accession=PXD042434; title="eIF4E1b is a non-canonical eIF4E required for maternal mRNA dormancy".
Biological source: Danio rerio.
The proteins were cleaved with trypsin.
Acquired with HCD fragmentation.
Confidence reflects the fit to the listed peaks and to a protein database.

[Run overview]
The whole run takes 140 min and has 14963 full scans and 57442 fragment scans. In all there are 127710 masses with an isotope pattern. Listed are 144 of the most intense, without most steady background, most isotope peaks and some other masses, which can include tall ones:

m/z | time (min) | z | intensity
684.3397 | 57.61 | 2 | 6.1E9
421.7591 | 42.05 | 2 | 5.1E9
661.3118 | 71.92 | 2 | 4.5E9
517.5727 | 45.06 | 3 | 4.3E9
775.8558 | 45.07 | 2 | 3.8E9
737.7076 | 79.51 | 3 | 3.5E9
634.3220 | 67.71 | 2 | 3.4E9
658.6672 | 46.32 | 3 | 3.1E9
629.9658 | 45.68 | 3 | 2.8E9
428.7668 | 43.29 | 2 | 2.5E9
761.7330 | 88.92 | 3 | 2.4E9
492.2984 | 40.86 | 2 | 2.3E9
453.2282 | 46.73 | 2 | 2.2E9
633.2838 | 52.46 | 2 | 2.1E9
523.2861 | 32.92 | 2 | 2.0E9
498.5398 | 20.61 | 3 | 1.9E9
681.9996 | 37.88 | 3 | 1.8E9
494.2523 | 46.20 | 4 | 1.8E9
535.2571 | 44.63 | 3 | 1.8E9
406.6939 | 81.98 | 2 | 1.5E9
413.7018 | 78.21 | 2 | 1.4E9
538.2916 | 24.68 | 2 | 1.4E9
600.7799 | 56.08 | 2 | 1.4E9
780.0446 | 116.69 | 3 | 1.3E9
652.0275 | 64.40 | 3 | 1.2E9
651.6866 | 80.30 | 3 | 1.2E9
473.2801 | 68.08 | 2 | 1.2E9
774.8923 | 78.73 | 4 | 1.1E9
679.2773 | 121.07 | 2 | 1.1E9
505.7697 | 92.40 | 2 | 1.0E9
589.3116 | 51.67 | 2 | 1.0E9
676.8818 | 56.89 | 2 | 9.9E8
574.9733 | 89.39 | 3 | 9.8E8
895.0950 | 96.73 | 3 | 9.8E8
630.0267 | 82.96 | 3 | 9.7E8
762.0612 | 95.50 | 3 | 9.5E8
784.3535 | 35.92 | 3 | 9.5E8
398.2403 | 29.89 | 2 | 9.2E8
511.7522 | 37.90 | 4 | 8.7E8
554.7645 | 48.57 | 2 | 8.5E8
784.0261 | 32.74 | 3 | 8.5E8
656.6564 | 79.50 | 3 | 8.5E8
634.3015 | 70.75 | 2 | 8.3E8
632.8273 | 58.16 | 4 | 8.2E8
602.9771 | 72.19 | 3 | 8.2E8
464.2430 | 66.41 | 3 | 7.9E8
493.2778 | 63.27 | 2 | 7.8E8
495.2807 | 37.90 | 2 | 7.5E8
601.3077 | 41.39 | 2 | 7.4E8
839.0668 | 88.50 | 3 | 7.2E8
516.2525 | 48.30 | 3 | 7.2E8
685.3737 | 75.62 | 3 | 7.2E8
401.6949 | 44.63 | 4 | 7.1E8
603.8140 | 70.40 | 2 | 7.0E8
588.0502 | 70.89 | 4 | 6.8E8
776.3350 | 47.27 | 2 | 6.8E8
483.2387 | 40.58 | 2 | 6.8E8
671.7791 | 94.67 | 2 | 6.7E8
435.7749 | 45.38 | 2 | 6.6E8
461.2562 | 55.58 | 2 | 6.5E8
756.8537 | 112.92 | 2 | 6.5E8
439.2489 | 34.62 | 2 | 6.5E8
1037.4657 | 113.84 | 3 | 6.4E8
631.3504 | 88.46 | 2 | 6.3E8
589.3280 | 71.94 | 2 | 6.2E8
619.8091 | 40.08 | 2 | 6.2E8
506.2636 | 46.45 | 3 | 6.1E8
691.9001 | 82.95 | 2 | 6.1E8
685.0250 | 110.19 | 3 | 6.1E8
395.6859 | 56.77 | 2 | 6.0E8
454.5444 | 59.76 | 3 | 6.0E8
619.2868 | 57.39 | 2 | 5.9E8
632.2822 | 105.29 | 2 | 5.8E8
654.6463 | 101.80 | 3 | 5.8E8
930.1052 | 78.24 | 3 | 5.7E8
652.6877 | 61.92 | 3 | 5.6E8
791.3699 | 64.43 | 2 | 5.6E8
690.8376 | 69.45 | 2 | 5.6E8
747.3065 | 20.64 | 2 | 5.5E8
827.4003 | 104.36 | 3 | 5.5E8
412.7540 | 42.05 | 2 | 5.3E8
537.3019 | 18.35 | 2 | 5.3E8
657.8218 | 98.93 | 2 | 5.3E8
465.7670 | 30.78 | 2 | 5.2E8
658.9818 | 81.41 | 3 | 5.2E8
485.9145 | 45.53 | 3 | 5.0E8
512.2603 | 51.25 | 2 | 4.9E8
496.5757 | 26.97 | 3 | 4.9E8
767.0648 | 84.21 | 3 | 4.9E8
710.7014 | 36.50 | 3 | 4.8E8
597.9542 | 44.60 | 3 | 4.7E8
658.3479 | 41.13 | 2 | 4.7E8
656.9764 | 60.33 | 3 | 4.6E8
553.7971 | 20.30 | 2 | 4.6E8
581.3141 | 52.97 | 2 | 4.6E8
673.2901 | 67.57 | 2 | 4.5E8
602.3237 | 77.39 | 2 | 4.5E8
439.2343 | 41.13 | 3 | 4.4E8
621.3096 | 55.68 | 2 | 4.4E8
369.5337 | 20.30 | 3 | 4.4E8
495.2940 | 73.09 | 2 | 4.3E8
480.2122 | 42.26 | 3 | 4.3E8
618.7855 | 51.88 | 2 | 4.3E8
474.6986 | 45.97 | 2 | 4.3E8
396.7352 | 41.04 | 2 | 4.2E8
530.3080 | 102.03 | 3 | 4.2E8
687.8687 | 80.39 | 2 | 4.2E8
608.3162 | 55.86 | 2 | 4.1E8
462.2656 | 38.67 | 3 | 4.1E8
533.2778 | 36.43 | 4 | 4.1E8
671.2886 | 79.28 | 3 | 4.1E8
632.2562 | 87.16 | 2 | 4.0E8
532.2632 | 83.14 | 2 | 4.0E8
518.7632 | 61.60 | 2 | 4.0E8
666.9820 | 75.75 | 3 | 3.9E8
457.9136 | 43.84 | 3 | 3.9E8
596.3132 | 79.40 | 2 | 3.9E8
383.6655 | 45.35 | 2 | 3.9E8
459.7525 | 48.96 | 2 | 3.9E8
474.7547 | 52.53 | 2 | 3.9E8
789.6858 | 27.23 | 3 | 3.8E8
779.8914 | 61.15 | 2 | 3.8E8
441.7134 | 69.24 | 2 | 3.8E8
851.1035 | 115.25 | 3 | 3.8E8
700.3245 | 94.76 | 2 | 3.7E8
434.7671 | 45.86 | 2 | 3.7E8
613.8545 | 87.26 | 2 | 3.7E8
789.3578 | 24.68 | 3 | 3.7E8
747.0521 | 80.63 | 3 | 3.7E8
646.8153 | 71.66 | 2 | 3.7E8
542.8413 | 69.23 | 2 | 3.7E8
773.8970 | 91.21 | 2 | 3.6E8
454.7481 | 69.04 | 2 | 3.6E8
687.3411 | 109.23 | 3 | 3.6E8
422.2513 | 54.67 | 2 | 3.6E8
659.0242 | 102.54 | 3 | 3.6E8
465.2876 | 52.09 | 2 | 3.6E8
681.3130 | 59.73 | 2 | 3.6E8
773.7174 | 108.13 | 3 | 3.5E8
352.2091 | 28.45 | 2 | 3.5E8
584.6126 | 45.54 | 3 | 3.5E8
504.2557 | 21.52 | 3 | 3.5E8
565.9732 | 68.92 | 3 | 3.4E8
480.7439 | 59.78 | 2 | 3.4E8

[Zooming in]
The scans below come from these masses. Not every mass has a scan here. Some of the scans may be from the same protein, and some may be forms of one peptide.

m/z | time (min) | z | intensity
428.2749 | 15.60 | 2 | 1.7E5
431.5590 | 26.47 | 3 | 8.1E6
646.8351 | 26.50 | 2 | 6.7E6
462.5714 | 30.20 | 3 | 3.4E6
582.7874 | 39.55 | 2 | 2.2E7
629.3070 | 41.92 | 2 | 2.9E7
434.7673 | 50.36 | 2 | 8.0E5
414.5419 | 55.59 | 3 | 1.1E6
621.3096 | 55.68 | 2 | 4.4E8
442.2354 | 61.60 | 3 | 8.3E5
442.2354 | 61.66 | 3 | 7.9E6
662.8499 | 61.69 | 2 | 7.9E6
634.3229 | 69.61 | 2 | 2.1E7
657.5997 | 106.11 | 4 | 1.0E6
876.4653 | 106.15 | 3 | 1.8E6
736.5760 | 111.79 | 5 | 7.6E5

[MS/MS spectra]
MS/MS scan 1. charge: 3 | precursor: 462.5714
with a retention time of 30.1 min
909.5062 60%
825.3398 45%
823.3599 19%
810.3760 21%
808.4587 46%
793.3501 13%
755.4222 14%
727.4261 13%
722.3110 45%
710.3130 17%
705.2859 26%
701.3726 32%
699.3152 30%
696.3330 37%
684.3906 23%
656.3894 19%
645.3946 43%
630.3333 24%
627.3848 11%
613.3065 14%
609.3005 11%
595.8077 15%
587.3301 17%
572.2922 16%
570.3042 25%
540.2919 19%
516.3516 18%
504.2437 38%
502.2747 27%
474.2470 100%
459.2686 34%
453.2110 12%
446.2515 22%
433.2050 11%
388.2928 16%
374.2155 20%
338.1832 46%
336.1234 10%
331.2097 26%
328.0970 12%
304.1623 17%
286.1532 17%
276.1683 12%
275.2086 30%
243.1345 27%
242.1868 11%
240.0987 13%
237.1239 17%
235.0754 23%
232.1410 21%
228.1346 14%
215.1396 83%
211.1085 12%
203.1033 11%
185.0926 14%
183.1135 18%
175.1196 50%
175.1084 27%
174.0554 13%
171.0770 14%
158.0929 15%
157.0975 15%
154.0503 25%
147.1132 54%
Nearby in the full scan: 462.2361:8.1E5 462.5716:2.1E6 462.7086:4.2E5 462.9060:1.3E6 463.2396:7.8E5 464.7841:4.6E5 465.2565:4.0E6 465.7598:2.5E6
Top candidate: LESM[Oxidation]TYEQLKK
Probability: 0.99
Not ruled out: none close
Protein: Vitellogenin 1 (vtg1, Q1LWN2)
Labelled peaks:
909.5062 60% "y7"
825.3398 45% "n/a"
823.3599 19% "n/a"
810.3760 21% "n/a"
808.4587 46% "y6"
793.3501 13% "n/a"
755.4222 14% "n/a"
727.4261 13% "n/a"
722.3110 45% "n/a"
710.3130 17% "n/a"
705.2859 26% "n/a"
701.3726 32% "n/a"
699.3152 30% "n/a"
696.3330 37% "n/a"
684.3906 23% "n/a"
656.3894 19% "n/a"
645.3946 43% "y5"
630.3333 24% "n/a"
627.3848 11% "y5-H2O"
613.3065 14% "n/a"
609.3005 11% "n/a"
595.8077 15% "n/a"
587.3301 17% "n/a"
572.2922 16% "y9 2+"
570.3042 25% "n/a"
540.2919 19% "y9-CH4SO 2+"
516.3516 18% "y4"
504.2437 38% "n/a"
502.2747 27% "n/a"
474.2470 100% "n/a"
459.2686 34% "n/a"
453.2110 12% "n/a"
446.2515 22% "y7-H2O 2+"
433.2050 11% "n/a"
388.2928 16% "y3"
374.2155 20% "n/a"
338.1832 46% "n/a"
336.1234 10% "int SM[Oxidation]T"
331.2097 26% "n/a"
328.0970 12% "n/a"
304.1623 17% "n/a"
286.1532 17% "n/a"
276.1683 12% "n/a"
275.2086 30% "y2"
243.1345 27% "b2"
242.1868 11% "n/a"
240.0987 13% "n/a"
237.1239 17% "n/a"
235.0754 23% "n/a"
232.1410 21% "n/a"
228.1346 14% "n/a"
215.1396 83% "a2"
211.1085 12% "n/a"
203.1033 11% "n/a"
185.0926 14% "n/a"
183.1135 18% "n/a"
175.1196 50% "n/a"
175.1084 27% "n/a"
174.0554 13% "n/a"
171.0770 14% "n/a"
158.0929 15% "n/a"
157.0975 15% "n/a"
154.0503 25% "n/a"
147.1132 54% "y1"
Probably mixed in: LNSGVDYR (2+, m/z 462.23): y1 175.1196, b2 228.1346, y2 338.1832, y3 453.2110, y5 609.3005, y6 696.3330, y7 810.3760

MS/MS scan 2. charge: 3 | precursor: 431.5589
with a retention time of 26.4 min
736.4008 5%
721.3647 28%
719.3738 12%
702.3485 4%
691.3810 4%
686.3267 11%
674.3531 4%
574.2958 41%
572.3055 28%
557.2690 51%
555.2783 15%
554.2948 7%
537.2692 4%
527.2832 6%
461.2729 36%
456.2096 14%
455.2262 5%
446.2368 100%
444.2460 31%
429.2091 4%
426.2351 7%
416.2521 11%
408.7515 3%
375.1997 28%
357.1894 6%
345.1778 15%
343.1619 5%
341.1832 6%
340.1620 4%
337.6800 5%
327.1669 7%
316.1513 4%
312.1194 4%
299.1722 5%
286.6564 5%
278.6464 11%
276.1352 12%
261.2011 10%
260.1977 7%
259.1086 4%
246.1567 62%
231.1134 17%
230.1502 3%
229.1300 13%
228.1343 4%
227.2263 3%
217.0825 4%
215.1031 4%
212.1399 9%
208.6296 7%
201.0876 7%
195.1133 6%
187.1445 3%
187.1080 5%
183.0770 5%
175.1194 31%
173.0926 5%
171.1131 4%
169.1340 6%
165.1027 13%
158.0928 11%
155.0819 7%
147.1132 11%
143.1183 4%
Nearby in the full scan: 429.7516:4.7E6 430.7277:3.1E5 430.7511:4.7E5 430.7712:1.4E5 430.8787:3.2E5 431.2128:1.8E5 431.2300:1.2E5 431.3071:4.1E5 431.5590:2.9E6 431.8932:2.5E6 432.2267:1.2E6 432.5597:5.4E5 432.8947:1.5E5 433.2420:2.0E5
Top candidate: KTDVQFQAEAR
Probability: 0.99
Not ruled out: none close
Protein: Vitellogenin 1 (vtg1, Q1LWN2)
Labelled peaks:
736.4008 5% "n/a"
721.3647 28% "y6"
719.3738 12% "b6"
702.3485 4% "b6-NH3"
691.3810 4% "a6"
686.3267 11% "n/a"
674.3531 4% "n/a"
574.2958 41% "y5"
572.3055 28% "b5"
557.2690 51% "y5-NH3"
555.2783 15% "b5-NH3"
554.2948 7% "b5-H2O"
537.2692 4% "n/a"
527.2832 6% "n/a"
461.2729 36% "n/a"
456.2096 14% "n/a"
455.2262 5% "n/a"
446.2368 100% "y4"
444.2460 31% "b4"
429.2091 4% "y4-NH3"
426.2351 7% "b4-H2O"
416.2521 11% "a4"
408.7515 3% "n/a"
375.1997 28% "y3"
357.1894 6% "y3-H2O"
345.1778 15% "b3"
343.1619 5% "int DVQ"
341.1832 6% "n/a"
340.1620 4% "n/a"
337.6800 5% "n/a"
327.1669 7% "b3-H2O"
316.1513 4% "int TDV"
312.1194 4% "n/a"
299.1722 5% "n/a"
286.6564 5% "b5 2+"
278.6464 11% "y5-H2O 2+"
276.1352 12% "int QF"
261.2011 10% "n/a"
260.1977 7% "n/a"
259.1086 4% "n/a"
246.1567 62% "y2"
231.1134 17% "n/a"
230.1502 3% "b2"
229.1300 13% "y2-NH3"
228.1343 4% "int VQ"
227.2263 3% "n/a"
217.0825 4% "int TD"
215.1031 4% "int DV"
212.1399 9% "b2-H2O"
208.6296 7% "n/a"
201.0876 7% "int AE"
195.1133 6% "n/a"
187.1445 3% "n/a"
187.1080 5% "int DV-CO"
183.0770 5% "int AE-H2O"
175.1194 31% "y1"
173.0926 5% "b3 2+"
171.1131 4% "n/a"
169.1340 6% "n/a"
165.1027 13% "n/a"
158.0928 11% "y1-NH3"
155.0819 7% "n/a"
147.1132 11% "n/a"
143.1183 4% "n/a"

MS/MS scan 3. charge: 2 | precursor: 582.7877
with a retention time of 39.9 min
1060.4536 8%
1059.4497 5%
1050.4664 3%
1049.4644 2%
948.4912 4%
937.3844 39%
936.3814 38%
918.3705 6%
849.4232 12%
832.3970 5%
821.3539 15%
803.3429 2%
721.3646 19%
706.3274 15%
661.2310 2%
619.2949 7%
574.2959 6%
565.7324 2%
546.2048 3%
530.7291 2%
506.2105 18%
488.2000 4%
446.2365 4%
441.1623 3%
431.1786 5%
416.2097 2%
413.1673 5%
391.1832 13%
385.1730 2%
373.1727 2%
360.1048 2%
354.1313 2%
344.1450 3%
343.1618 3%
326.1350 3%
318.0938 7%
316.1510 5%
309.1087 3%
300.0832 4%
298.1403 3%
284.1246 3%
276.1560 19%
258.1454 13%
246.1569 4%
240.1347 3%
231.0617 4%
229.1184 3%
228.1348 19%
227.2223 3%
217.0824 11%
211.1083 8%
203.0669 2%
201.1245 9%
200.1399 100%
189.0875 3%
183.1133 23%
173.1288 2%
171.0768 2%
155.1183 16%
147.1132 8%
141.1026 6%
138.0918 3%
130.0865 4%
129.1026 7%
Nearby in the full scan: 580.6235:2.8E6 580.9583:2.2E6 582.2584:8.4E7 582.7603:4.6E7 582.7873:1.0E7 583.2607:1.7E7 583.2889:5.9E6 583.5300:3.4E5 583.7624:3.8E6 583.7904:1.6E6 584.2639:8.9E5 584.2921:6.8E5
Relative to scan 2, the neutral mass is about 128.09 Da lighter. Shared peaks include that scan's y2, y4, y5 and y6. Shifted by that mass: scan 2's b3 to 217.0824 (b2 here), b4 to 316.1510 (b3 here).
Top candidate: TDVQFQAEAR
Probability: 0.90
Not ruled out: none close
Protein: Vitellogenin 1 (vtg1, Q1LWN2)
Labelled peaks:
1060.4536 8% "n/a"
1059.4497 5% "n/a"
1050.4664 3% "n/a"
1049.4644 2% "n/a"
948.4912 4% "y8"
937.3844 39% "n/a"
936.3814 38% "n/a"
918.3705 6% "n/a"
849.4232 12% "y7"
832.3970 5% "y7-NH3"
821.3539 15% "n/a"
803.3429 2% "n/a"
721.3646 19% "y6"
706.3274 15% "n/a"
661.2310 2% "n/a"
619.2949 7% "n/a"
574.2959 6% "y5"
565.7324 2% "n/a"
546.2048 3% "n/a"
530.7291 2% "n/a"
506.2105 18% "n/a"
488.2000 4% "n/a"
446.2365 4% "y4"
441.1623 3% "n/a"
431.1786 5% "n/a"
416.2097 2% "y7-H2O 2+"
413.1673 5% "n/a"
391.1832 13% "n/a"
385.1730 2% "n/a"
373.1727 2% "n/a"
360.1048 2% "n/a"
354.1313 2% "n/a"
344.1450 3% "n/a"
343.1618 3% "n/a"
326.1350 3% "n/a"
318.0938 7% "n/a"
316.1510 5% "b3"
309.1087 3% "n/a"
300.0832 4% "n/a"
298.1403 3% "b3-H2O"
284.1246 3% "n/a"
276.1560 19% "n/a"
258.1454 13% "n/a"
246.1569 4% "y2"
240.1347 3% "n/a"
231.0617 4% "n/a"
229.1184 3% "n/a"
228.1348 19% "n/a"
227.2223 3% "n/a"
217.0824 11% "b2"
211.1083 8% "n/a"
203.0669 2% "n/a"
201.1245 9% "n/a"
200.1399 100% "n/a"
189.0875 3% "a2"
183.1133 23% "n/a"
173.1288 2% "n/a"
171.0768 2% "n/a"
155.1183 16% "n/a"
147.1132 8% "n/a"
141.1026 6% "n/a"
138.0918 3% "n/a"
130.0865 4% "n/a"
129.1026 7% "n/a"

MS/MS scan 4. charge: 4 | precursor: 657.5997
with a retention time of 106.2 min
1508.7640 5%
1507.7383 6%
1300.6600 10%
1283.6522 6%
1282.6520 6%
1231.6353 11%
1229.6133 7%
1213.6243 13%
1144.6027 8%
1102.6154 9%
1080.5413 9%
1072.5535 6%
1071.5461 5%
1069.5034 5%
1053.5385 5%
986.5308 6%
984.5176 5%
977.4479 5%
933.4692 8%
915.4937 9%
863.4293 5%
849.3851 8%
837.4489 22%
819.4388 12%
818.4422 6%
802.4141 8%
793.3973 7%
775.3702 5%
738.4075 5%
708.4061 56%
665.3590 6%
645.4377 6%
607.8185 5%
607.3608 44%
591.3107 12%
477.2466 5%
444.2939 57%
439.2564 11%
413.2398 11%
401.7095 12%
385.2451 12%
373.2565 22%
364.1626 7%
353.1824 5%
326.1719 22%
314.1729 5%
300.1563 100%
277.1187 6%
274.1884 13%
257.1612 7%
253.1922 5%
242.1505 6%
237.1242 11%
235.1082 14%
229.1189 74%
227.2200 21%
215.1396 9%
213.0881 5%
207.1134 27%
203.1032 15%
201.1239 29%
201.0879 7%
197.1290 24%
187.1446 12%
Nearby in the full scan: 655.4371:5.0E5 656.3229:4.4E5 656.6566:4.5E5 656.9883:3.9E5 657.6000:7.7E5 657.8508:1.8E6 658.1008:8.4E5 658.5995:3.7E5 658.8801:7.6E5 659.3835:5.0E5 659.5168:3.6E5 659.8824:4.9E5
Top candidate: VEALPVELPEHIASASFETYAVVR
Probability: 0.99
Not ruled out: none close
Protein: Vitellogenin 1 (vtg1, Q1LWN2)
Labelled peaks:
1508.7640 5% "n/a"
1507.7383 6% "n/a"
1300.6600 10% "y12"
1283.6522 6% "y12-H2O isotope"
1282.6520 6% "y12-H2O"
1231.6353 11% "n/a"
1229.6133 7% "y11"
1213.6243 13% "n/a"
1144.6027 8% "n/a"
1102.6154 9% "n/a"
1080.5413 9% "n/a"
1072.5535 6% "y9 isotope"
1071.5461 5% "y9"
1069.5034 5% "n/a"
1053.5385 5% "y9-H2O"
986.5308 6% "n/a"
984.5176 5% "y8"
977.4479 5% "n/a"
933.4692 8% "n/a"
915.4937 9% "n/a"
863.4293 5% "n/a"
849.3851 8% "n/a"
837.4489 22% "y7"
819.4388 12% "y7-H2O"
818.4422 6% "n/a"
802.4141 8% "n/a"
793.3973 7% "n/a"
775.3702 5% "n/a"
738.4075 5% "b7"
708.4061 56% "y6"
665.3590 6% "n/a"
645.4377 6% "n/a"
607.8185 5% "n/a"
607.3608 44% "y5"
591.3107 12% "n/a"
477.2466 5% "int LPEH"
444.2939 57% "y4"
439.2564 11% "int LPVE"
413.2398 11% "b4"
401.7095 12% "n/a"
385.2451 12% "a4"
373.2565 22% "y3"
364.1626 7% "int PEH"
353.1824 5% "n/a"
326.1719 22% "int PVE"
314.1729 5% "int EAL"
300.1563 100% "b3"
277.1187 6% "int FE"
274.1884 13% "y2"
257.1612 7% "y2-NH3"
253.1922 5% "n/a"
242.1505 6% "n/a"
237.1242 11% "n/a"
235.1082 14% "int SF"
229.1189 74% "b2"
227.2200 21% "n/a"
215.1396 9% "n/a"
213.0881 5% "n/a"
207.1134 27% "int SF-CO"
203.1032 15% "n/a"
201.1239 29% "a2"
201.0879 7% "int EA"
197.1290 24% "int PV"
187.1446 12% "n/a"

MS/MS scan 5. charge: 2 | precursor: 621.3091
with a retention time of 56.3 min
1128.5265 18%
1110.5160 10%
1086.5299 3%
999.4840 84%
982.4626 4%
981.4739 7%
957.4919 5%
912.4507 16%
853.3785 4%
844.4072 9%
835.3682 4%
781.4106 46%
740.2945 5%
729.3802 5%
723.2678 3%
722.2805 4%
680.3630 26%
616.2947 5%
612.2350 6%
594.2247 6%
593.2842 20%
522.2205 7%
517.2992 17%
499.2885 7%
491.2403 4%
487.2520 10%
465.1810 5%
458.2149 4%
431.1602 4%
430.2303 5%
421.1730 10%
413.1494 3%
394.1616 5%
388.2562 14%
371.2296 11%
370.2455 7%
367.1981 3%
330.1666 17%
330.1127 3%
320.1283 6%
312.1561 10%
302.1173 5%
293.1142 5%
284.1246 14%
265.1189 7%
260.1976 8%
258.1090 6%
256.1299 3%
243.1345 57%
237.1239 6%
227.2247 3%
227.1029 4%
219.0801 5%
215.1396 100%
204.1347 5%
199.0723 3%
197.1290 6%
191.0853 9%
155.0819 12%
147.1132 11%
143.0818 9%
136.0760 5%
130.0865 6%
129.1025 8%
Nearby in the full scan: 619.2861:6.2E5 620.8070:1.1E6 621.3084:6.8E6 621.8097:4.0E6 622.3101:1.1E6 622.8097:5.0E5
Top candidate: LESMTYEQLK
Probability: 0.99
Not ruled out: none close
Protein: Vitellogenin 1 (vtg1, Q1LWN2)
Labelled peaks:
1128.5265 18% "y9"
1110.5160 10% "y9-H2O"
1086.5299 3% "n/a"
999.4840 84% "y8"
982.4626 4% "y8-NH3"
981.4739 7% "y8-H2O"
957.4919 5% "n/a"
912.4507 16% "y7"
853.3785 4% "n/a"
844.4072 9% "n/a"
835.3682 4% "n/a"
781.4106 46% "y6"
740.2945 5% "n/a"
729.3802 5% "n/a"
723.2678 3% "n/a"
722.2805 4% "n/a"
680.3630 26% "y5"
616.2947 5% "n/a"
612.2350 6% "n/a"
594.2247 6% "n/a"
593.2842 20% "n/a"
522.2205 7% "int TYEQ"
517.2992 17% "y4"
499.2885 7% "y4-H2O"
491.2403 4% "y8-H2O 2+"
487.2520 10% "n/a"
465.1810 5% "n/a"
458.2149 4% "n/a"
431.1602 4% "n/a"
430.2303 5% "n/a"
421.1730 10% "int YEQ"
413.1494 3% "n/a"
394.1616 5% "int TYE"
388.2562 14% "y3"
371.2296 11% "y3-NH3"
370.2455 7% "y3-H2O"
367.1981 3% "n/a"
330.1666 17% "b3"
330.1127 3% "n/a"
320.1283 6% "int SMT"
312.1561 10% "b3-H2O"
302.1173 5% "int SMT-H2O"
293.1142 5% "int YE"
284.1246 14% "n/a"
265.1189 7% "int TY"
260.1976 8% "y2"
258.1090 6% "int EQ"
256.1299 3% "n/a"
243.1345 57% "b2"
237.1239 6% "int TY-CO"
227.2247 3% "n/a"
227.1029 4% "n/a"
219.0801 5% "int SM"
215.1396 100% "a2"
204.1347 5% "n/a"
199.0723 3% "n/a"
197.1290 6% "n/a"
191.0853 9% "int SM-CO"
155.0819 12% "n/a"
147.1132 11% "y1"
143.0818 9% "n/a"
136.0760 5% "imm(Y)"
130.0865 6% "y1-NH3"
129.1025 8% "y1-H2O"

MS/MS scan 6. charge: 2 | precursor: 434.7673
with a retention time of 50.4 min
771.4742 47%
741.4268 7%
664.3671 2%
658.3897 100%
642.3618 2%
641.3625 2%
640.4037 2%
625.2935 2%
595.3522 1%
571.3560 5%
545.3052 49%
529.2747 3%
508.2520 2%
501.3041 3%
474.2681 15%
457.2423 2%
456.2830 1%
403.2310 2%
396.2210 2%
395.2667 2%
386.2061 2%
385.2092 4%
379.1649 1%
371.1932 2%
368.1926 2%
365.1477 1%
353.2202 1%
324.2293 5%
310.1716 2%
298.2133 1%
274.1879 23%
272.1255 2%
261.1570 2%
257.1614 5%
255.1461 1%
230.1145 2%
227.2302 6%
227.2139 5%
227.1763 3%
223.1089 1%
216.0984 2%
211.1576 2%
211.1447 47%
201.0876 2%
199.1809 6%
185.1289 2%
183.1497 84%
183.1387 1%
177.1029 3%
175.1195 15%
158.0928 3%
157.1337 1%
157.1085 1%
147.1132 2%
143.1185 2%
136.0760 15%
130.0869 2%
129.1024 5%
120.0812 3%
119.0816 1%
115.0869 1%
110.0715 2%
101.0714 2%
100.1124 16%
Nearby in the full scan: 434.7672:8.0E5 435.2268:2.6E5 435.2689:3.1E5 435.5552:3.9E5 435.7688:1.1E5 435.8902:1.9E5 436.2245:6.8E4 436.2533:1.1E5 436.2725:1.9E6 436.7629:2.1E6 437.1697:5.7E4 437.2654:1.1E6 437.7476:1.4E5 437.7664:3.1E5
Top candidate: PLLAAEVR
Probability: 0.99
Not ruled out: none close
Protein: Vitellogenin 1 (vtg1, Q1LWN2)
Labelled peaks:
771.4742 47% "y7"
741.4268 7% "n/a"
664.3671 2% "n/a"
658.3897 100% "y6"
642.3618 2% "n/a"
641.3625 2% "y6-NH3"
640.4037 2% "n/a"
625.2935 2% "n/a"
595.3522 1% "b6"
571.3560 5% "n/a"
545.3052 49% "y5"
529.2747 3% "n/a"
508.2520 2% "n/a"
501.3041 3% "n/a"
474.2681 15% "y4"
457.2423 2% "y4-NH3"
456.2830 1% "n/a"
403.2310 2% "y3"
396.2210 2% "n/a"
395.2667 2% "b4"
386.2061 2% "y3-NH3"
385.2092 4% "int LAAE"
379.1649 1% "n/a"
371.1932 2% "int AAEV"
368.1926 2% "n/a"
365.1477 1% "n/a"
353.2202 1% "n/a"
324.2293 5% "b3"
310.1716 2% "n/a"
298.2133 1% "int LLA"
274.1879 23% "y2"
272.1255 2% "int AAE"
261.1570 2% "n/a"
257.1614 5% "y2-NH3"
255.1461 1% "n/a"
230.1145 2% "n/a"
227.2302 6% "n/a"
227.2139 5% "n/a"
227.1763 3% "int LL"
223.1089 1% "n/a"
216.0984 2% "n/a"
211.1576 2% "n/a"
211.1447 47% "b2"
201.0876 2% "int AE"
199.1809 6% "int LL-CO"
185.1289 2% "int LA"
183.1497 84% "a2"
183.1387 1% "n/a"
177.1029 3% "n/a"
175.1195 15% "y1"
158.0928 3% "y1-NH3"
157.1337 1% "int LA-CO"
157.1085 1% "y1-H2O"
147.1132 2% "n/a"
143.1185 2% "n/a"
136.0760 15% "n/a"
130.0869 2% "n/a"
129.1024 5% "n/a"
120.0812 3% "n/a"
119.0816 1% "n/a"
115.0869 1% "n/a"
110.0715 2% "n/a"
101.0714 2% "n/a"
100.1124 16% "n/a"

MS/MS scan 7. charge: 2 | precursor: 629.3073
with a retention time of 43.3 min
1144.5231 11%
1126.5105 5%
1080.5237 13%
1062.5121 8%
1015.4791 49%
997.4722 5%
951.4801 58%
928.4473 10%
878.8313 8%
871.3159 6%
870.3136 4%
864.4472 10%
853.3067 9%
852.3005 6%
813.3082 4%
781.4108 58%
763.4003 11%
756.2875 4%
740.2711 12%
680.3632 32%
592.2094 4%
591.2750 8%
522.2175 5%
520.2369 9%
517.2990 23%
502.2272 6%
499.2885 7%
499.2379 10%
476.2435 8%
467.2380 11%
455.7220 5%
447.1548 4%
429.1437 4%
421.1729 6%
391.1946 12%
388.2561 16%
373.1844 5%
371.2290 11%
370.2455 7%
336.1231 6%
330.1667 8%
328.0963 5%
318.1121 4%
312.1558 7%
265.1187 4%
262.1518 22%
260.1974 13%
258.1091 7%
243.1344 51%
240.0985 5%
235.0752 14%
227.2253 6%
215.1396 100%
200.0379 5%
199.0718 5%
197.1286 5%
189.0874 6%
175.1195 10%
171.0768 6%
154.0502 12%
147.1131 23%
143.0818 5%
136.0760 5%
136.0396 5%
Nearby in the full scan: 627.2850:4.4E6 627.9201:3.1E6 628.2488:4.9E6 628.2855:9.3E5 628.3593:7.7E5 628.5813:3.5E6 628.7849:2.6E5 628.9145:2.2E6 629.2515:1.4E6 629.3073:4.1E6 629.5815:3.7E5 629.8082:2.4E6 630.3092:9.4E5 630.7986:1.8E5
Relative to scan 5, this peptide measures about 16.00 Da heavier. Shared peaks include that scan's b2, b3, y1, y2, y3, y4, y5 and y6. Moved by the same mass: scan 5's y7 to 928.4473, y8 to 1015.4791, y9 to 1144.5231.
Top candidate: LESM[Oxidation]TYEQLK
Probability: 0.99
Not ruled out: none close
Protein: Vitellogenin 1 (vtg1, Q1LWN2)
Labelled peaks:
1144.5231 11% "y9"
1126.5105 5% "y9-H2O"
1080.5237 13% "y9-CH4SO"
1062.5121 8% "n/a"
1015.4791 49% "y8"
997.4722 5% "y8-H2O"
951.4801 58% "y8-CH4SO"
928.4473 10% "y7"
878.8313 8% "n/a"
871.3159 6% "n/a"
870.3136 4% "n/a"
864.4472 10% "y7-CH4SO"
853.3067 9% "n/a"
852.3005 6% "n/a"
813.3082 4% "n/a"
781.4108 58% "y6"
763.4003 11% "y6-H2O"
756.2875 4% "n/a"
740.2711 12% "n/a"
680.3632 32% "y5"
592.2094 4% "n/a"
591.2750 8% "n/a"
522.2175 5% "int TYEQ"
520.2369 9% "n/a"
517.2990 23% "y4"
502.2272 6% "n/a"
499.2885 7% "y4-H2O"
499.2379 10% "y8-H2O 2+"
476.2435 8% "n/a"
467.2380 11% "n/a"
455.7220 5% "y7-H2O 2+"
447.1548 4% "n/a"
429.1437 4% "n/a"
421.1729 6% "int YEQ"
391.1946 12% "n/a"
388.2561 16% "y3"
373.1844 5% "n/a"
371.2290 11% "y3-NH3"
370.2455 7% "y3-H2O"
336.1231 6% "int SM[Oxidation]T"
330.1667 8% "b3"
328.0963 5% "n/a"
318.1121 4% "int SM[Oxidation]T-H2O"
312.1558 7% "b3-H2O"
265.1187 4% "int TY"
262.1518 22% "n/a"
260.1974 13% "y2"
258.1091 7% "int EQ"
243.1344 51% "b2"
240.0985 5% "int EQ-H2O"
235.0752 14% "int SM[Oxidation]"
227.2253 6% "n/a"
215.1396 100% "a2"
200.0379 5% "n/a"
199.0718 5% "n/a"
197.1286 5% "n/a"
189.0874 6% "n/a"
175.1195 10% "n/a"
171.0768 6% "n/a"
154.0502 12% "n/a"
147.1131 23% "y1"
143.0818 5% "n/a"
136.0760 5% "imm(Y)"
136.0396 5% "n/a"

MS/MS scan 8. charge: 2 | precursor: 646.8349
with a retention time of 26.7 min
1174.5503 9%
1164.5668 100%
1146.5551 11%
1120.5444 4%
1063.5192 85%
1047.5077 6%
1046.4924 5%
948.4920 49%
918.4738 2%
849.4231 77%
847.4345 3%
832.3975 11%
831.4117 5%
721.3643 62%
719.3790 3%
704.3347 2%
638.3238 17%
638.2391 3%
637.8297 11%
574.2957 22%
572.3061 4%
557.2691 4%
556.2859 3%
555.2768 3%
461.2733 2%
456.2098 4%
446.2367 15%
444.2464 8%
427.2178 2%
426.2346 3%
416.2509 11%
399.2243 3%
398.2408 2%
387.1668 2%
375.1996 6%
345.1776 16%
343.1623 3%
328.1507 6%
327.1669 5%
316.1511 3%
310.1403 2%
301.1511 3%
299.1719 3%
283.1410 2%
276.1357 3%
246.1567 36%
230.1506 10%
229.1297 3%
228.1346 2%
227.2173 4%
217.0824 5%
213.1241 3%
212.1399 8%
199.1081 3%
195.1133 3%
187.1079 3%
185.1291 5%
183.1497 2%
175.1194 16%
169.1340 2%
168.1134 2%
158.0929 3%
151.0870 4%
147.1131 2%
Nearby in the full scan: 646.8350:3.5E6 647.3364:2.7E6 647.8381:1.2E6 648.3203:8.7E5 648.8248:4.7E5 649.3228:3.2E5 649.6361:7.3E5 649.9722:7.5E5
Same neutral mass as scan 2, at another charge and at about the same time. The peaks in common include that scan's b5, b6, y1, y2, y3, y4, y5 and y6.
Top candidate: KTDVQFQAEAR
Probability: 0.99
Not ruled out: none close
Protein: Vitellogenin 1 (vtg1, Q1LWN2)
Labelled peaks:
1174.5503 9% "n/a"
1164.5668 100% "y10"
1146.5551 11% "y10-H2O"
1120.5444 4% "n/a"
1063.5192 85% "y9"
1047.5077 6% "b9"
1046.4924 5% "y9-NH3"
948.4920 49% "y8"
918.4738 2% "b8"
849.4231 77% "y7"
847.4345 3% "b7"
832.3975 11% "y7-NH3"
831.4117 5% "y7-H2O"
721.3643 62% "y6"
719.3790 3% "b6"
704.3347 2% "y6-NH3"
638.3238 17% "p-NH3 2+"
638.2391 3% "n/a"
637.8297 11% "p-H2O 2+"
574.2957 22% "y5"
572.3061 4% "b5"
557.2691 4% "y5-NH3"
556.2859 3% "y5-H2O"
555.2768 3% "b5-NH3"
461.2733 2% "n/a"
456.2098 4% "n/a"
446.2367 15% "y4"
444.2464 8% "b4"
427.2178 2% "b4-NH3"
426.2346 3% "b4-H2O"
416.2509 11% "a4"
399.2243 3% "n/a"
398.2408 2% "n/a"
387.1668 2% "n/a"
375.1996 6% "y3"
345.1776 16% "b3"
343.1623 3% "int DVQ"
328.1507 6% "b3-NH3"
327.1669 5% "b3-H2O"
316.1511 3% "int TDV"
310.1403 2% "n/a"
301.1511 3% "n/a"
299.1719 3% "n/a"
283.1410 2% "n/a"
276.1357 3% "int QF"
246.1567 36% "y2"
230.1506 10% "b2"
229.1297 3% "y2-NH3"
228.1346 2% "int VQ"
227.2173 4% "n/a"
217.0824 5% "int TD"
213.1241 3% "b2-NH3"
212.1399 8% "b2-H2O"
199.1081 3% "n/a"
195.1133 3% "n/a"
187.1079 3% "n/a"
185.1291 5% "n/a"
183.1497 2% "n/a"
175.1194 16% "y1"
169.1340 2% "n/a"
168.1134 2% "n/a"
158.0929 3% "y1-NH3"
151.0870 4% "n/a"
147.1131 2% "n/a"

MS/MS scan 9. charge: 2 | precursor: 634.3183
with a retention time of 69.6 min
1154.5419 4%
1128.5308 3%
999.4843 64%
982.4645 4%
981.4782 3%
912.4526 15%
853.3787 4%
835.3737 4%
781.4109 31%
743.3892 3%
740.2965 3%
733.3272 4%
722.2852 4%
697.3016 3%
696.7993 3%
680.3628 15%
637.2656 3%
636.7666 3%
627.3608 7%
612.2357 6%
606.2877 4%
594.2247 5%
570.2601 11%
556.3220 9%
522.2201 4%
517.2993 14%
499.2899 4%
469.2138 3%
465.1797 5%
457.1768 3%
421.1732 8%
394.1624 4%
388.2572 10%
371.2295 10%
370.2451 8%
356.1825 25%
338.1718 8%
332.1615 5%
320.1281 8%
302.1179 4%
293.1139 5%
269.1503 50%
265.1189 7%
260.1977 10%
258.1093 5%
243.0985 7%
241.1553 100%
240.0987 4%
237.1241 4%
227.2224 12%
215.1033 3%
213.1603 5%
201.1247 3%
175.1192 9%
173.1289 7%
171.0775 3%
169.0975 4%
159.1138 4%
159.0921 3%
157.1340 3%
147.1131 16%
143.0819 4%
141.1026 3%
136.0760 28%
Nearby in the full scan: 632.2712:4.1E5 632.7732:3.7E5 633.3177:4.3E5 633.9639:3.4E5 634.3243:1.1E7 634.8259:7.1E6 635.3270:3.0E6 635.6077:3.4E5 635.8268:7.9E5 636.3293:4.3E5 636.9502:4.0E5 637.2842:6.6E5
Relative to scan 5, the neutral mass is about 26.02 Da heavier. The peaks in common include that scan's y2, y3, y4, y5, y6, y7, y8 and y9. Shifted by that mass: scan 5's b2 to 269.1503, b3 to 356.1825.
Top candidate: [Delta:H(2)C(2)]-LESMTYEQLK
Probability: 0.70
Not ruled out: none close
Protein: Vitellogenin 1 (vtg1, Q1LWN2), if the peptide is right
Labelled peaks:
1154.5419 4% "n/a"
1128.5308 3% "y9"
999.4843 64% "y8"
982.4645 4% "y8-NH3"
981.4782 3% "y8-H2O"
912.4526 15% "y7"
853.3787 4% "n/a"
835.3737 4% "n/a"
781.4109 31% "y6"
743.3892 3% "n/a"
740.2965 3% "n/a"
733.3272 4% "b6-H2O"
722.2852 4% "n/a"
697.3016 3% "n/a"
696.7993 3% "n/a"
680.3628 15% "y5"
637.2656 3% "n/a"
636.7666 3% "n/a"
627.3608 7% "n/a"
612.2357 6% "n/a"
606.2877 4% "n/a"
594.2247 5% "n/a"
570.2601 11% "b5-H2O"
556.3220 9% "n/a"
522.2201 4% "int TYEQ"
517.2993 14% "y4"
499.2899 4% "y4-H2O"
469.2138 3% "b4-H2O"
465.1797 5% "n/a"
457.1768 3% "n/a"
421.1732 8% "int YEQ"
394.1624 4% "int TYE"
388.2572 10% "y3"
371.2295 10% "y3-NH3"
370.2451 8% "y3-H2O"
356.1825 25% "b3"
338.1718 8% "b3-H2O"
332.1615 5% "n/a"
320.1281 8% "int SMT"
302.1179 4% "int SMT-H2O"
293.1139 5% "int YE"
269.1503 50% "b2"
265.1189 7% "int TY"
260.1977 10% "y2"
258.1093 5% "int EQ"
243.0985 7% "n/a"
241.1553 100% "a2"
240.0987 4% "int EQ-H2O"
237.1241 4% "int TY-CO"
227.2224 12% "n/a"
215.1033 3% "n/a"
213.1603 5% "n/a"
201.1247 3% "n/a"
175.1192 9% "n/a"
173.1289 7% "n/a"
171.0775 3% "n/a"
169.0975 4% "n/a"
159.1138 4% "n/a"
159.0921 3% "n/a"
157.1340 3% "n/a"
147.1131 16% "y1"
143.0819 4% "n/a"
141.1026 3% "n/a"
136.0760 28% "imm(Y)"

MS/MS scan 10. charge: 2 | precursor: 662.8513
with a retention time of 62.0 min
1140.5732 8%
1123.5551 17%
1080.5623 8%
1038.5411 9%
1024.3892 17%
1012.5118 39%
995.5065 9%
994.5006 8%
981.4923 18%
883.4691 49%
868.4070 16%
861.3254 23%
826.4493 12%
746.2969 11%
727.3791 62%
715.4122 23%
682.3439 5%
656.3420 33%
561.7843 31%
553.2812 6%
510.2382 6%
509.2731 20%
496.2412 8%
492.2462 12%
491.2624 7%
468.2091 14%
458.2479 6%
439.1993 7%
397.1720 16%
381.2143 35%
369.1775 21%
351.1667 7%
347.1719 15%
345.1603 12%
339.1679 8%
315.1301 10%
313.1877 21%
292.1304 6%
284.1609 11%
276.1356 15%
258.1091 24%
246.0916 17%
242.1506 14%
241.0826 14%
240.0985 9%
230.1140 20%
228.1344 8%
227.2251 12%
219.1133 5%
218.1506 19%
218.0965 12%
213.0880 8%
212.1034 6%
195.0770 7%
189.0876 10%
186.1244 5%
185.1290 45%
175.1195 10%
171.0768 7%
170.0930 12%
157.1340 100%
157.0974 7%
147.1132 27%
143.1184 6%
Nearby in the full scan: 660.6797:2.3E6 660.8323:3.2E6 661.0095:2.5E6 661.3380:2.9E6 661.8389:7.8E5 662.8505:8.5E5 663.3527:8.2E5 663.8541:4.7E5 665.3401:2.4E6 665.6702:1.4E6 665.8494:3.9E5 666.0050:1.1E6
Top candidate: ALQEGVAFQYAK
Probability: 0.99
Not ruled out: none close
Protein: Vitellogenin 1 (vtg1, Q1LWN2)
Labelled peaks:
1140.5732 8% "y10"
1123.5551 17% "y10-NH3"
1080.5623 8% "n/a"
1038.5411 9% "n/a"
1024.3892 17% "n/a"
1012.5118 39% "y9"
995.5065 9% "y9-H2O isotope"
994.5006 8% "y9-H2O"
981.4923 18% "n/a"
883.4691 49% "y8"
868.4070 16% "n/a"
861.3254 23% "n/a"
826.4493 12% "y7"
746.2969 11% "n/a"
727.3791 62% "y6"
715.4122 23% "n/a"
682.3439 5% "n/a"
656.3420 33% "y5"
561.7843 31% "y10-H2O 2+"
553.2812 6% "n/a"
510.2382 6% "int AFQY"
509.2731 20% "y4"
496.2412 8% "n/a"
492.2462 12% "y4-NH3"
491.2624 7% "y4-H2O"
468.2091 14% "n/a"
458.2479 6% "n/a"
439.1993 7% "int FQY"
397.1720 16% "n/a"
381.2143 35% "y3"
369.1775 21% "n/a"
351.1667 7% "n/a"
347.1719 15% "int AFQ"
345.1603 12% "n/a"
339.1679 8% "n/a"
315.1301 10% "int QEG"
313.1877 21% "b3"
292.1304 6% "int QY"
284.1609 11% "n/a"
276.1356 15% "int FQ"
258.1091 24% "int QE"
246.0916 17% "n/a"
242.1506 14% "int LQ"
241.0826 14% "n/a"
240.0985 9% "int QE-H2O"
230.1140 20% "int QE-CO"
228.1344 8% "int GVA"
227.2251 12% "n/a"
219.1133 5% "int AF"
218.1506 19% "y2"
218.0965 12% "n/a"
213.0880 8% "n/a"
212.1034 6% "n/a"
195.0770 7% "n/a"
189.0876 10% "n/a"
186.1244 5% "n/a"
185.1290 45% "b2"
175.1195 10% "n/a"
171.0768 7% "n/a"
170.0930 12% "n/a"
157.1340 100% "a2"
157.0974 7% "int GV"
147.1132 27% "y1"
143.1184 6% "n/a"

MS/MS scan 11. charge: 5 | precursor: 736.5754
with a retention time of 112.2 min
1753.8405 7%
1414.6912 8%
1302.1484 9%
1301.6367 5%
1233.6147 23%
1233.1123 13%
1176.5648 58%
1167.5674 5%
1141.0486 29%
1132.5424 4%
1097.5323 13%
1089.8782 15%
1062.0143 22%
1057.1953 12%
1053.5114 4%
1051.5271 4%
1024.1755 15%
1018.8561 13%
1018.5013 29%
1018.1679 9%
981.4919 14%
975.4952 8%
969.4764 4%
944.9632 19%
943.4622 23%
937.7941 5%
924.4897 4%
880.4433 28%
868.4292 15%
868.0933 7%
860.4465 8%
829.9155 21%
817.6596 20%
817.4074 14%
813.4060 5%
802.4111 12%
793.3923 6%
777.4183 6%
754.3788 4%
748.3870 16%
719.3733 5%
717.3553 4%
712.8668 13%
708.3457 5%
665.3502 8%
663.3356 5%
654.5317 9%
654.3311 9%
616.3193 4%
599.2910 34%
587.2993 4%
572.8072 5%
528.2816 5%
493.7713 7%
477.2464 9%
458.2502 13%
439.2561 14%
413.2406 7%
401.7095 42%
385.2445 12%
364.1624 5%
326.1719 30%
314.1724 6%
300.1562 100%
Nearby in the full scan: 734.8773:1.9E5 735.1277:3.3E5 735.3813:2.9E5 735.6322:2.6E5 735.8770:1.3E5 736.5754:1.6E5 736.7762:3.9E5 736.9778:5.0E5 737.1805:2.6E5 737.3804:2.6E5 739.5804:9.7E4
Top candidate: VEALPVELPEHIASASFETYAVVRNIEDHSAER
Probability: 0.99
Not ruled out: none close
Protein: Vitellogenin 1 (vtg1, Q1LWN2)
Labelled peaks:
1753.8405 7% "n/a"
1414.6912 8% "y25 2+"
1302.1484 9% "y23 2+ isotope"
1301.6367 5% "y23 2+"
1233.6147 23% "y22 2+ isotope"
1233.1123 13% "y22 2+"
1176.5648 58% "y21 2+"
1167.5674 5% "y21-H2O 2+"
1141.0486 29% "y20 2+"
1132.5424 4% "y20-NH3 2+"
1097.5323 13% "y19 2+"
1089.8782 15% "n/a"
1062.0143 22% "y18 2+"
1057.1953 12% "y28 3+"
1053.5114 4% "y18-NH3 2+"
1051.5271 4% "n/a"
1024.1755 15% "y27 3+"
1018.8561 13% "n/a"
1018.5013 29% "y17 2+"
1018.1679 9% "n/a"
981.4919 14% "n/a"
975.4952 8% "n/a"
969.4764 4% "n/a"
944.9632 19% "y16 2+"
943.4622 23% "y25 3+"
937.7941 5% "n/a"
924.4897 4% "n/a"
880.4433 28% "y15 2+"
868.4292 15% "y23 3+ isotope"
868.0933 7% "y23 3+"
860.4465 8% "n/a"
829.9155 21% "y14 2+"
817.6596 20% "n/a"
817.4074 14% "n/a"
813.4060 5% "n/a"
802.4111 12% "n/a"
793.3923 6% "n/a"
777.4183 6% "n/a"
754.3788 4% "n/a"
748.3870 16% "y13 2+"
719.3733 5% "n/a"
717.3553 4% "n/a"
712.8668 13% "y12 2+"
708.3457 5% "y18 3+"
665.3502 8% "int PVELPE"
663.3356 5% "y11 2+"
654.5317 9% "n/a"
654.3311 9% "y11-H2O 2+"
616.3193 4% "n/a"
599.2910 34% "y5"
587.2993 4% "y15 3+"
572.8072 5% "n/a"
528.2816 5% "n/a"
493.7713 7% "n/a"
477.2464 9% "int LPEH"
458.2502 13% "n/a"
439.2561 14% "int LPVE"
413.2406 7% "b4"
401.7095 42% "n/a"
385.2445 12% "a4"
364.1624 5% "int PEH"
326.1719 30% "int PVE"
314.1724 6% "int EAL"
300.1562 100% "b3"

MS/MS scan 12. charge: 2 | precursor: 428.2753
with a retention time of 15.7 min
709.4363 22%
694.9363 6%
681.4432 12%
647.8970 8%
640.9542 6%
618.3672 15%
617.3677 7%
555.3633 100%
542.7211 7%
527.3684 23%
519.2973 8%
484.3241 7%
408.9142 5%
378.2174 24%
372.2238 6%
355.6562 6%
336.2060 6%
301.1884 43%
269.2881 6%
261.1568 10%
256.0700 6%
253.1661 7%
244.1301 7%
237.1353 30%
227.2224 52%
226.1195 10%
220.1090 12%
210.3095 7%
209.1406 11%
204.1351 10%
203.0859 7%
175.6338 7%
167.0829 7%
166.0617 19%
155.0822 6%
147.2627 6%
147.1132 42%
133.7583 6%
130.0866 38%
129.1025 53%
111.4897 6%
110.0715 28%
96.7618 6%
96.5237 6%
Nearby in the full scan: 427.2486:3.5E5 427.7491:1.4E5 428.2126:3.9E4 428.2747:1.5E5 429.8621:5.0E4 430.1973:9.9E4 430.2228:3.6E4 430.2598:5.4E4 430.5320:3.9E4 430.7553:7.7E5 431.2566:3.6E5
Top candidate: IRTIAPGK
Probability: 0.95
Not ruled out: none close
Protein: Vitellogenin 1 (vtg1, Q1LWN2)
Labelled peaks:
709.4363 22% "b7"
694.9363 6% "n/a"
681.4432 12% "a7"
647.8970 8% "n/a"
640.9542 6% "n/a"
618.3672 15% "n/a"
617.3677 7% "n/a"
555.3633 100% "b5"
542.7211 7% "n/a"
527.3684 23% "a5"
519.2973 8% "n/a"
484.3241 7% "b4"
408.9142 5% "n/a"
378.2174 24% "n/a"
372.2238 6% "y4"
355.6562 6% "n/a"
336.2060 6% "n/a"
301.1884 43% "y3"
269.2881 6% "n/a"
261.1568 10% "n/a"
256.0700 6% "n/a"
253.1661 7% "b2-NH3"
244.1301 7% "n/a"
237.1353 30% "n/a"
227.2224 52% "n/a"
226.1195 10% "int APG"
220.1090 12% "n/a"
210.3095 7% "n/a"
209.1406 11% "n/a"
204.1351 10% "y2"
203.0859 7% "n/a"
175.6338 7% "n/a"
167.0829 7% "n/a"
166.0617 19% "n/a"
155.0822 6% "n/a"
147.2627 6% "n/a"
147.1132 42% "y1"
133.7583 6% "n/a"
130.0866 38% "y1-NH3"
129.1025 53% "y1-H2O"
111.4897 6% "n/a"
110.0715 28% "n/a"
96.7618 6% "n/a"
96.5237 6% "n/a"

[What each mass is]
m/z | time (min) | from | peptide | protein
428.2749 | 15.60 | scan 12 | IRTIAPGK | vtg1
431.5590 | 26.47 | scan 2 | KTDVQFQAEAR | vtg1
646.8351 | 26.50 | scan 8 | KTDVQFQAEAR | vtg1
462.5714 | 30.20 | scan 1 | LESM[Oxidation]TYEQLKK | vtg1
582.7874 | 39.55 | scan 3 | TDVQFQAEAR | vtg1
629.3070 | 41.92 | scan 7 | LESM[Oxidation]TYEQLK | vtg1
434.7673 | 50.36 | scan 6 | PLLAAEVR | vtg1
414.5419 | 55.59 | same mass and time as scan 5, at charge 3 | LESMTYEQLK | vtg1
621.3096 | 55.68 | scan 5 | LESMTYEQLK | vtg1
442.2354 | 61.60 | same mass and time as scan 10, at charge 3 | ALQEGVAFQYAK | vtg1
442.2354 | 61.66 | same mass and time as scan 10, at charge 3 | ALQEGVAFQYAK | vtg1
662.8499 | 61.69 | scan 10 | ALQEGVAFQYAK | vtg1
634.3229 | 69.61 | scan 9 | [Delta:H(2)C(2)]-LESMTYEQLK (uncertain) | vtg1, if the peptide is right
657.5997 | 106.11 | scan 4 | VEALPVELPEHIASASFETYAVVR | vtg1
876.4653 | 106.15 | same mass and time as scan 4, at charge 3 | VEALPVELPEHIASASFETYAVVR | vtg1
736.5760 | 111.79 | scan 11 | VEALPVELPEHIASASFETYAVVRNIEDHSAER | vtg1

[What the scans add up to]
- Scans 1, 2, 3, 4, 5, 6, 7, 8, 10, 11 and 12: 9 peptides of Vitellogenin 1 (vtg1, Q1LWN2). These scans cover residues 770-789, 828-848, 876-883 and 897-929 of its 1362 residues. Scan 9 may belong here too.